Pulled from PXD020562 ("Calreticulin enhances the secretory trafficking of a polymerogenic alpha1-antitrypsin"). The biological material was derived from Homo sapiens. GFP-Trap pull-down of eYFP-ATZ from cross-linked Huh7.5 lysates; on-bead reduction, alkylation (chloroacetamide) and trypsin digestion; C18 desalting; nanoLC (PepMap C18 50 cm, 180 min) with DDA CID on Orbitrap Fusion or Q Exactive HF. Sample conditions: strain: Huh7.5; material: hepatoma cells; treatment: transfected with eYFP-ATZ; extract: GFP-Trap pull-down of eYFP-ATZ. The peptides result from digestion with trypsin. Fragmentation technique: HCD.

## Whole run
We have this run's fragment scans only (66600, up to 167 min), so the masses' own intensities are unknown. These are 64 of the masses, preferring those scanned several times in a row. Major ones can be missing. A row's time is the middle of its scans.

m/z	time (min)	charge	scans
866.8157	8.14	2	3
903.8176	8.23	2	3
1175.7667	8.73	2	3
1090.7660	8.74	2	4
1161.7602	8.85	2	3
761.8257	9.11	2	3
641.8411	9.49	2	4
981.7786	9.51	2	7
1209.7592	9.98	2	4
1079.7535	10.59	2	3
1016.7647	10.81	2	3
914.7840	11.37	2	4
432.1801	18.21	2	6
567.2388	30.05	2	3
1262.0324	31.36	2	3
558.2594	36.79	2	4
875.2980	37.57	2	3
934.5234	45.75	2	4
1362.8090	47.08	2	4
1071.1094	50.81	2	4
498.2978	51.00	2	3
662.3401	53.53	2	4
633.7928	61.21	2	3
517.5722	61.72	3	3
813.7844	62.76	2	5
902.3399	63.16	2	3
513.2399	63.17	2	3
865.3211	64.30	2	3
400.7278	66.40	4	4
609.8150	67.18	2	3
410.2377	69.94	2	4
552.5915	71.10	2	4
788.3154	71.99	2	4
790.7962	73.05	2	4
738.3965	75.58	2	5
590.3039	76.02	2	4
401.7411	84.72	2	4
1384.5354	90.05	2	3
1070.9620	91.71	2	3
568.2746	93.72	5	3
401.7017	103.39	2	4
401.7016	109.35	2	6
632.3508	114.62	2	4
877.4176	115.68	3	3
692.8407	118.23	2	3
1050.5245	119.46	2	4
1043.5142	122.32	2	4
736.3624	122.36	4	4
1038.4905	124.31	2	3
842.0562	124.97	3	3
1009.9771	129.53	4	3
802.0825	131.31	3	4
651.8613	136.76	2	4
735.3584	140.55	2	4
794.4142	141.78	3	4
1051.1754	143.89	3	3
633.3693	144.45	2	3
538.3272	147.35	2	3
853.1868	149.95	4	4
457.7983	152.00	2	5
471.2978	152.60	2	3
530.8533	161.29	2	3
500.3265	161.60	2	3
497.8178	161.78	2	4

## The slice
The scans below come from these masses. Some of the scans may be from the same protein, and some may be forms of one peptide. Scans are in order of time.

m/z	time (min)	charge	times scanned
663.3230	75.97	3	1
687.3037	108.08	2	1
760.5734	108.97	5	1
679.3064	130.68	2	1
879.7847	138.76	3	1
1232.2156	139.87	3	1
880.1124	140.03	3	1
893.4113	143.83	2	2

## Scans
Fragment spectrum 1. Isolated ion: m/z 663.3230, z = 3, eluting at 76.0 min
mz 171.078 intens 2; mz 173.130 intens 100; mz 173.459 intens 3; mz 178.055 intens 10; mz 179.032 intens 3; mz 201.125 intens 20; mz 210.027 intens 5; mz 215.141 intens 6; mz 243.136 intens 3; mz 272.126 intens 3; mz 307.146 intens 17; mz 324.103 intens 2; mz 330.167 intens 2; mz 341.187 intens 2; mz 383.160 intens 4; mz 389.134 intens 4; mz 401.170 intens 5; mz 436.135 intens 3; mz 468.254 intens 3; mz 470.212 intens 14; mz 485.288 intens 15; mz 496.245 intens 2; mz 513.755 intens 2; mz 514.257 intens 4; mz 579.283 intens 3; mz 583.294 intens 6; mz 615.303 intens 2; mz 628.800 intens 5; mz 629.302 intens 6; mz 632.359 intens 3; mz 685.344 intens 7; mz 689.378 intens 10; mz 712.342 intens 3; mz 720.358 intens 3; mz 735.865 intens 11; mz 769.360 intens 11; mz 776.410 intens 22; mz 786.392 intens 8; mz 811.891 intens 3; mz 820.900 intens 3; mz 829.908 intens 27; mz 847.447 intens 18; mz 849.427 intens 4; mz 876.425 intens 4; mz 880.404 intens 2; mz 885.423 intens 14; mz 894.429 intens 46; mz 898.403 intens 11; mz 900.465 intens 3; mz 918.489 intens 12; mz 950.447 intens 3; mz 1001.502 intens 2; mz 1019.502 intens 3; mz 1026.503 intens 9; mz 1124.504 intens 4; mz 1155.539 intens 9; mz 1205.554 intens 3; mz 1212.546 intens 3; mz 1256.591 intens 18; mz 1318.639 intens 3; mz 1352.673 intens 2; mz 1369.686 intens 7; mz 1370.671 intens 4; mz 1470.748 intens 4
Proposed peptide: SLESTTLTEKEGEIYC[+57.0215]K, probability 99%
From: Cysteine and glycine-rich protein 2 (CSRP2, Q16527)
Matched peaks: a2+ at 173.13 | b2+ at 201.13 | int(TL) at 215.14 | int(LE) at 243.14 | y2+ at 307.15 | int(YC[+57.0215]) at 324.10 | b3+ at 330.17 | y3+ at 470.21 | y8++ at 513.76 | y4+ at 583.29 | y10++ at 628.80 | y10++ M+1 at 629.30 | y11++ at 685.34 | y5+ at 712.34 | y12++ at 735.87 | y6+ at 769.36 | y13++ at 786.39 | y14-H2O++ at 820.90 | y14++ at 829.91 | y7-H2O+ at 880.40 | y15-H2O++ at 885.42 | y15++ at 894.43 | y7+ at 898.40 | y8+ at 1026.50 | y9+ at 1155.54 | y10+ at 1256.59 | y11+ at 1369.69

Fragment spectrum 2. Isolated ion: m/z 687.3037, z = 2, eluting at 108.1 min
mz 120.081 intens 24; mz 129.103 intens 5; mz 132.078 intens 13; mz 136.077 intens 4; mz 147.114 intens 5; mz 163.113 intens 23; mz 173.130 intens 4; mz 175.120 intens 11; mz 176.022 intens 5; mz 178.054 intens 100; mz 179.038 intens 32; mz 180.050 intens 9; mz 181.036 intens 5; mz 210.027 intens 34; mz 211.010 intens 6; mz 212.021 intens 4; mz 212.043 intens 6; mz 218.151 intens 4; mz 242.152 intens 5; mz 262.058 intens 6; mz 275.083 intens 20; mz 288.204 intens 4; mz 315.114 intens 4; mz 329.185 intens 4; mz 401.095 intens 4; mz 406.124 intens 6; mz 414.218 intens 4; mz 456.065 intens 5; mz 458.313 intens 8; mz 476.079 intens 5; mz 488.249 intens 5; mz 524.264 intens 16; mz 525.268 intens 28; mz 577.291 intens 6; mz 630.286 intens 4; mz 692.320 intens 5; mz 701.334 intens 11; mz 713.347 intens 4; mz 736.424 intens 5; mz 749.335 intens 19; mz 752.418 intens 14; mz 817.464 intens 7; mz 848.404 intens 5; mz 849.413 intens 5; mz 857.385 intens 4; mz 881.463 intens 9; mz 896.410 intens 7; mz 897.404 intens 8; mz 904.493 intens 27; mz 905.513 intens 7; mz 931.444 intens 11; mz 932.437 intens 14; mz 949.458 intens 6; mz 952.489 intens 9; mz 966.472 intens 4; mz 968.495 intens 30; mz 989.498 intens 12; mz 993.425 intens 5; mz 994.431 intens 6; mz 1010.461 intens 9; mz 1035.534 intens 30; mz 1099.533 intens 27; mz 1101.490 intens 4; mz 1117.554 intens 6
Proposed peptide: NC[+57.0215]MSEFM[+15.9949]GLIR, probability 99%
From: Homogentisate 1,2-dioxygenase (HGD, Q93099)
Matched peaks: immonium F at 120.08 | y1+ at 175.12 | b2+ at 275.08 | y2+ at 288.20 | b3+ at 406.12 | y4+ at 458.31 | y10++ at 630.29 | y6+ at 752.42 | y7-CH4SO+ at 817.46 | y7+ at 881.46 | y8-CH4SO+ at 904.49 | y8+ at 968.50 | y9-CH4SO+ at 1035.53 | y9+ at 1099.53
Likely interfering peptide: LYHSEAFTVNFGDTEEAK (3+, m/z 686.65): y1+ at 147.11 | y2+ at 218.15 | b3+ at 414.22 | b6+ at 701.33 | y7+ at 749.34 | b7+ at 848.40 | y8+ at 896.41

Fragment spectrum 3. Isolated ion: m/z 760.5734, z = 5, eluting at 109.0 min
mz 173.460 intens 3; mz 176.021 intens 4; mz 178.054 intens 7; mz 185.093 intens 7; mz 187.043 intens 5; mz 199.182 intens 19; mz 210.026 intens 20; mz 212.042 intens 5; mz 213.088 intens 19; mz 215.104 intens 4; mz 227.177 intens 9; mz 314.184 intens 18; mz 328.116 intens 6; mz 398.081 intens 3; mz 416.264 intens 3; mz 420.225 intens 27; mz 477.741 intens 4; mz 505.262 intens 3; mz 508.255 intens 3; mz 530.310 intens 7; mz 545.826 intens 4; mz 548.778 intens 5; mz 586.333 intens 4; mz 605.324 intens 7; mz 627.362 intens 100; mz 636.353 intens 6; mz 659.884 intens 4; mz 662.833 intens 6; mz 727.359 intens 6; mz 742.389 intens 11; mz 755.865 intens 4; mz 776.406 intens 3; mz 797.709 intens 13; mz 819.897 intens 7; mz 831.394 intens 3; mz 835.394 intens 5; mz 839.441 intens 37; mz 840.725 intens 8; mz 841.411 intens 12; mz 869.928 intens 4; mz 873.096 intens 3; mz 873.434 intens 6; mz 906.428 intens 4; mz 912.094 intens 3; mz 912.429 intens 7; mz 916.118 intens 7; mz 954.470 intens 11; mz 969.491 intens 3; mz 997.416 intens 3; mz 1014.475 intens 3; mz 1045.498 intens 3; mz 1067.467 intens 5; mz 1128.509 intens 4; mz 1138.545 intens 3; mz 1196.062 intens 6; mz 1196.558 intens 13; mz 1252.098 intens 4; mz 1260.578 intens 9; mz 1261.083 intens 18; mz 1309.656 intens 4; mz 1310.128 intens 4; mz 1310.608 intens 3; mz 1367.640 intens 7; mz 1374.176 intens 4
Proposed peptide: ILPSVSHKPFESIDEGQVTHNWDEVDPDPNQLR, probability 90%
From: Homogentisate 1,2-dioxygenase (HGD, Q93099)
Matched peaks: int(PS) at 185.09 | a2+ at 199.18 | int(DP) at 213.09 | int(VD) at 215.10 | b2+ at 227.18 | y5++ at 314.18 | int(DPD) at 328.12 | y3+ at 416.26 | y7++ at 420.23 | y8++ at 477.74 | int(PSVSH) at 508.26 | y4+ at 530.31 | y5+ at 627.36 | int(PSVSHK) at 636.35 | y6+ at 742.39 | y7+ at 839.44 | b23+++ at 873.10 | b23+++ M+1 at 873.43 | b24+++ at 916.12 | y8+ at 954.47

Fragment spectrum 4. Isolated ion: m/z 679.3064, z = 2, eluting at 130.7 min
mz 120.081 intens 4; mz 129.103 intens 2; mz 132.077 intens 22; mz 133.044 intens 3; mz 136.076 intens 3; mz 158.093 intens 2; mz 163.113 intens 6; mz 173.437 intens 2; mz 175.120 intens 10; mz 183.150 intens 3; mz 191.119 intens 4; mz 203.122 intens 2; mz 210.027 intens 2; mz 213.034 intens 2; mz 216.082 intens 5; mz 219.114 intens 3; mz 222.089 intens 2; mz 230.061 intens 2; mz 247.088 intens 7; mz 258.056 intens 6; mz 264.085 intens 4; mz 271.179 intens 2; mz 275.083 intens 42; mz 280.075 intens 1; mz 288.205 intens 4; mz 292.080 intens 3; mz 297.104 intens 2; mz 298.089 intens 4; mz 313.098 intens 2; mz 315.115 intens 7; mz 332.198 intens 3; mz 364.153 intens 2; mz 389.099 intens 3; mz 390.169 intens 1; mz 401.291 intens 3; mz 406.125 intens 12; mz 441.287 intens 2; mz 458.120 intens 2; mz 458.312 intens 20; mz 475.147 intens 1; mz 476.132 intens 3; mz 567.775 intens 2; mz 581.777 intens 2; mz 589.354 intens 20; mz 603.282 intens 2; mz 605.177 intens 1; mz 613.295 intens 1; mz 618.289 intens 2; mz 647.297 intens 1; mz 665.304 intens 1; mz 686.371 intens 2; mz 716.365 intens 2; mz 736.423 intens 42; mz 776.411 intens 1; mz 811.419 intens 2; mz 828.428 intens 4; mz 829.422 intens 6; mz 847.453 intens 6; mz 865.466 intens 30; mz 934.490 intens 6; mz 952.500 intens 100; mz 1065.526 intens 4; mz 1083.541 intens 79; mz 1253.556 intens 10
Against scan 2, this peptide measures about 15.99 Da lighter. The peaks in common include that scan's b2+, b3+, y1+, y2+ and y4+. Moved by the same mass: that scan's y6+ to 736.42, y7+ to 865.47, y8+ to 952.50, y9+ to 1083.54.
Proposed peptide: NC[+57.0215]MSEFMGLIR, probability 99%
From: Homogentisate 1,2-dioxygenase (HGD, Q93099)
Matched peaks: immonium F at 120.08 | immonium C(cam) at 133.04 | y1-NH3+ at 158.09 | y1+ at 175.12 | a2+ at 247.09 | b2-NH3+ at 258.06 | int(C[+57.0215]M-CO) at 264.09 | y2-NH3+ at 271.18 | b2+ at 275.08 | y2+ at 288.21 | int(C[+57.0215]M) at 292.08 | int(SEF) at 364.15 | b3-NH3+ at 389.10 | y3+ at 401.29 | b3+ at 406.13 | y4-NH3+ at 441.29 | y4+ at 458.31 | b4-H2O+ at 475.15 | b4-NH3+ at 476.13 | y5+ at 589.35 | b5-NH3+ at 605.18 | y6+ at 736.42 | y7-H2O+ at 847.45 | y7+ at 865.47 | y8-H2O+ at 934.49 | y8+ at 952.50 | y9-H2O+ at 1065.53 | y9+ at 1083.54

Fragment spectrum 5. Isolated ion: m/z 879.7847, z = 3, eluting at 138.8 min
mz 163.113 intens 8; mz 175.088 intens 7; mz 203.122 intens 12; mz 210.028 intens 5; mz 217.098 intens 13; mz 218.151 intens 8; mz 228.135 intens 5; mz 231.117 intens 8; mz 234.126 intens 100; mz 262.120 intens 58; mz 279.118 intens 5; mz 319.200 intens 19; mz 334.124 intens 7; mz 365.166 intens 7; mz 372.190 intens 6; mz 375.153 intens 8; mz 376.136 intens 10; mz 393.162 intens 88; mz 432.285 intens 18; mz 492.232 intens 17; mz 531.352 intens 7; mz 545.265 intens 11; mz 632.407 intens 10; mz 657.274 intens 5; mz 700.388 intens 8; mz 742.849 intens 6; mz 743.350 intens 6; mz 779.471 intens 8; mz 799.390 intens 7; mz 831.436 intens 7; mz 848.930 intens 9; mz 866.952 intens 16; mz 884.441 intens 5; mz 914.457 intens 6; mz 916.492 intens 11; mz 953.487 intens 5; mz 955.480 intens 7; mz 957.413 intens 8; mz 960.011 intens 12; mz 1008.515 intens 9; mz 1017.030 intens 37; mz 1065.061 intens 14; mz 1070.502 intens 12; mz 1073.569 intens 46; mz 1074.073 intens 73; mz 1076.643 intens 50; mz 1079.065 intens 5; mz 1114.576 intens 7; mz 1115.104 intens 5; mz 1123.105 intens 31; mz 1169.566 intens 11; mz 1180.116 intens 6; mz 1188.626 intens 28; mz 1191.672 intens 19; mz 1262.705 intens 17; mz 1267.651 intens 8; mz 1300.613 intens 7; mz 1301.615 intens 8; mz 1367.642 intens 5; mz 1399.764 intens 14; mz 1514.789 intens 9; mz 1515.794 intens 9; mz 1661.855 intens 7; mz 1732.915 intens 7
Proposed peptide: NFMVINSVAFDHADPSIFTVLTAK, probability 99%
From: Homogentisate 1,2-dioxygenase (HGD, Q93099)
Matched peaks: int(MV-CO) at 203.12 | y2+ at 218.15 | int(IN) at 228.14 | int(MV) at 231.12 | a2+ at 234.13 | b2+ at 262.12 | int(FM) at 279.12 | y3+ at 319.20 | a3+ at 365.17 | int(NSVA) at 372.19 | b3-H2O+ at 375.15 | b3-NH3+ at 376.14 | b3+ at 393.16 | y4+ at 432.29 | b4+ at 492.23 | y5+ at 531.35 | y6+ at 632.41 | y13++ at 700.39 | y7+ at 779.47 | y15++ at 831.44 | y16++ at 866.95 | y17++ at 916.49 | y18++ at 960.01 | y19-NH3++ at 1008.52 | y19++ at 1017.03 | y20-NH3++ at 1065.06 | y20++ at 1073.57 | y20++ M+1 at 1074.07 | y10+ at 1076.64 | y21++ at 1123.11 | y22-NH3++ at 1180.12 | y22++ at 1188.63 | y11+ at 1191.67 | y12+ at 1262.71 | y13+ at 1399.76 | y14+ at 1514.79 | y14+ M+1 at 1515.79 | y15+ at 1661.86 | y16+ at 1732.92

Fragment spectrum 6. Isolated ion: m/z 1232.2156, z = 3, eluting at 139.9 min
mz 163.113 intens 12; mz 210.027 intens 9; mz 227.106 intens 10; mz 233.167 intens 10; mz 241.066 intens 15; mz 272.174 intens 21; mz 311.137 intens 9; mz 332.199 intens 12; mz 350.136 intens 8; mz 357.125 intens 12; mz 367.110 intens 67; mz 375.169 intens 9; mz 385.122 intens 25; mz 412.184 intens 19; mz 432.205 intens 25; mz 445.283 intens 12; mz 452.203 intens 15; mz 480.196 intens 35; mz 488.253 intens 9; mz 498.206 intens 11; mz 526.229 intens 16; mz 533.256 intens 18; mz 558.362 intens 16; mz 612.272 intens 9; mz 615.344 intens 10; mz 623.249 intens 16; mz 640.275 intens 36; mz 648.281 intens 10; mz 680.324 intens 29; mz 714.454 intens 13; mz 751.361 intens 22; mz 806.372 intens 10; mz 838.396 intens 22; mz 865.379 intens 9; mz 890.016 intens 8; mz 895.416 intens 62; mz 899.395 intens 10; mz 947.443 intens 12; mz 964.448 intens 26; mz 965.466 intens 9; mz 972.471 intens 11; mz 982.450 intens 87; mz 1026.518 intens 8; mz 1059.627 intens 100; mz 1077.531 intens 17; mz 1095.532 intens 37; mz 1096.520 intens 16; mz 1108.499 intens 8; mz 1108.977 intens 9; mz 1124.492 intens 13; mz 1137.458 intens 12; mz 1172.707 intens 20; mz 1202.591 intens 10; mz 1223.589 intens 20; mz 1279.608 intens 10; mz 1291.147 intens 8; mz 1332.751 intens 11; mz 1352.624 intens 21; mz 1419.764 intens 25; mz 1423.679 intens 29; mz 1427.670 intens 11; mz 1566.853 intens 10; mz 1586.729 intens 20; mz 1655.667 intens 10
Proposed peptide: C[+39.9949]PGSLPEGQNNPQVC[+57.0215]PYNLYAEQLSGSAFTC[+57.0215]PR, probability 70%
From: Homogentisate 1,2-dioxygenase (HGD, Q93099), if the peptide is right
Matched peaks: int(PE) at 227.11 | b2+ at 241.07 | y2+ at 272.17 | a4+ at 357.13 | b4-H2O+ at 367.11 | int(PYN) at 375.17 | b4+ at 385.12 | int(PEGQ) at 412.18 | y3+ at 432.21 | b5-H2O+ at 480.20 | int(PYNL) at 488.25 | b5+ at 498.21 | int(PEGQN) at 526.23 | y4+ at 533.26 | int(PEGQNN) at 640.28 | y5+ at 680.32 | y6+ at 751.36 | y7+ at 838.40 | y8+ at 895.42 | y9-H2O+ at 964.45 | y9+ at 982.45 | y10-H2O+ at 1077.53 | y10+ at 1095.53 | y19-H2O++ at 1108.50 | b11+ at 1137.46 | y11+ at 1223.59 | y22++ at 1279.61 | y12+ at 1352.62 | y13+ at 1423.68 | y14+ at 1586.73

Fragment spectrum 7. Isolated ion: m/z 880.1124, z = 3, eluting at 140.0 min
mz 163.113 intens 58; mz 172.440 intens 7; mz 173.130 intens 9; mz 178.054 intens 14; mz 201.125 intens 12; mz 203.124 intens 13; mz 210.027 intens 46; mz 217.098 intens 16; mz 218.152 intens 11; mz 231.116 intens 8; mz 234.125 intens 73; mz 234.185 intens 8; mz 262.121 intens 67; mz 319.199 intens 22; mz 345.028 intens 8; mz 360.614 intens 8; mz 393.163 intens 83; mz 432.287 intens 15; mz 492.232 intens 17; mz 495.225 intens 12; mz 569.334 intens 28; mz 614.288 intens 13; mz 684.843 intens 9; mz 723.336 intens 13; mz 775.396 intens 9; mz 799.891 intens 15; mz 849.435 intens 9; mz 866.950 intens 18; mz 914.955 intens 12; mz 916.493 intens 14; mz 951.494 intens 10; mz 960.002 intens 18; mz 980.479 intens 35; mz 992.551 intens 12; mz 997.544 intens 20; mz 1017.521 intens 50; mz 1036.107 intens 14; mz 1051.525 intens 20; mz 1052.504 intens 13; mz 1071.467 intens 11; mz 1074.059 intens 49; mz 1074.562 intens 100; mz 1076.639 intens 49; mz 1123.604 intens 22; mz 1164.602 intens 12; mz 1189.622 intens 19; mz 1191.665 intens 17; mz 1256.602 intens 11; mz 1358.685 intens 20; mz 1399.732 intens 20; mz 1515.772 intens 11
Relative to scan 5, the neutral mass is about 0.98 Da heavier. Recurring here: that scan's y2+, y3+, y4+, y10+, y11+, y16++, y17++ and y18++. Moved by the same mass, divided by the ion's charge: that scan's y19++ to 1017.52, y20++ to 1074.06, y21++ to 1123.60.
Proposed peptide: NFMVIN[+0.9840]SVAFDHADPSIFTVLTAK, probability 99%
From: Homogentisate 1,2-dioxygenase (HGD, Q93099)
Matched peaks: y2-NH3+ at 201.13 | y2+ at 218.15 | a2+ at 234.13 | b2+ at 262.12 | y3+ at 319.20 | b3+ at 393.16 | y4+ at 432.29 | b4+ at 492.23 | y16++ at 866.95 | y17++ at 916.49 | y18-NH3++ at 951.49 | y18++ at 960.00 | y19++ at 1017.52 | y20++ at 1074.06 | y20++ M+1 at 1074.56 | y10+ at 1076.64 | y21++ at 1123.60 | y11+ at 1191.67

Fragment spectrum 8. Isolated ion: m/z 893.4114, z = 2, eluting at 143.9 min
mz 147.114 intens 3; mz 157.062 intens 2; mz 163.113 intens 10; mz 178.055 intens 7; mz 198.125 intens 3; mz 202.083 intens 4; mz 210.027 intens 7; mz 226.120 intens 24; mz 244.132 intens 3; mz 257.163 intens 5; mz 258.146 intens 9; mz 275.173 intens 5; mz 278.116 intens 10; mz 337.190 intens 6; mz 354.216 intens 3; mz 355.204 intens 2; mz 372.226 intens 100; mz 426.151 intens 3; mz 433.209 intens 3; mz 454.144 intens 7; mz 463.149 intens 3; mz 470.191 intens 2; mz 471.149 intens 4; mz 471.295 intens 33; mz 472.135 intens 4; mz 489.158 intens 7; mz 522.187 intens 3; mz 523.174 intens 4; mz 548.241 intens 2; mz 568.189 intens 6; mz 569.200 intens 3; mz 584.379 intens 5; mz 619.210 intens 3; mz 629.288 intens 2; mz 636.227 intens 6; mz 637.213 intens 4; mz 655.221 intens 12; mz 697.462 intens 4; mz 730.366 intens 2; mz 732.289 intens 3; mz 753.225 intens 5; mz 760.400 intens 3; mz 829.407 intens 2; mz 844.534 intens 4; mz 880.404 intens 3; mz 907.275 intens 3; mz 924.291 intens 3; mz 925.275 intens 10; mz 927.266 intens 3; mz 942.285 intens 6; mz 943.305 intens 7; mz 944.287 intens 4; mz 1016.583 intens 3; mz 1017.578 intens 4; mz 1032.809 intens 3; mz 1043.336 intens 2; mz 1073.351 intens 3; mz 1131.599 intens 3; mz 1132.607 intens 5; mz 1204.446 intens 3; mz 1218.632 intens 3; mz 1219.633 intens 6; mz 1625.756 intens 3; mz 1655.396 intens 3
Proposed peptide: C[+57.0215]FYN[-17.0265]SDGDFLIVPQK, probability 60%
From: Homogentisate 1,2-dioxygenase (HGD, Q93099), if the peptide is right
Matched peaks: y1+ at 147.11 | int(PQ-CO) at 198.13 | int(PQ) at 226.12 | y2-H2O+ at 257.16 | y2-NH3+ at 258.15 | y2+ at 275.17 | y3-H2O+ at 354.22 | y3-NH3+ at 355.20 | y3+ at 372.23 | int(GDFL) at 433.21 | int(YN[-17.0265]SD) at 463.15 | y4+ at 471.30 | b4+ at 568.19 | y5+ at 584.38 | b5-H2O+ at 637.21 | b5+ at 655.22 | y6+ at 697.46 | b6-NH3+ at 753.23 | y7+ at 844.53 | b8-H2O+ at 924.29 | b8-NH3+ at 925.28 | y9+ at 1016.58 | y10+ at 1131.60 | y11+ at 1218.63

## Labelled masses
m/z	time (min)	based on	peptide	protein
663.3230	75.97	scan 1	SLESTTLTEKEGEIYC[+57.0215]K	CSRP2
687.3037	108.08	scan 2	NC[+57.0215]MSEFM[+15.9949]GLIR	HGD
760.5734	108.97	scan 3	ILPSVSHKPFESIDEGQVTHNWDEVDPDPNQLR	HGD
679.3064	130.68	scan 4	NC[+57.0215]MSEFMGLIR	HGD
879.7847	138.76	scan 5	NFMVINSVAFDHADPSIFTVLTAK	HGD
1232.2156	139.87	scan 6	C[+39.9949]PGSLPEGQNNPQVC[+57.0215]PYNLYAEQLSGSAFTC[+57.0215]PR (uncertain)	HGD, if the peptide is right
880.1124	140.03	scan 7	NFMVIN[+0.9840]SVAFDHADPSIFTVLTAK	HGD
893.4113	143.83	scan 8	C[+57.0215]FYN[-17.0265]SDGDFLIVPQK (uncertain)	HGD, if the peptide is right

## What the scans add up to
- Scans 2, 3, 4, 5 and 7: 3 peptides of Homogentisate 1,2-dioxygenase (HGD, Q93099). These scans cover residues 64-96, 281-304 and 337-347 of its 445 residues. Scans 6 and 8 may belong here too.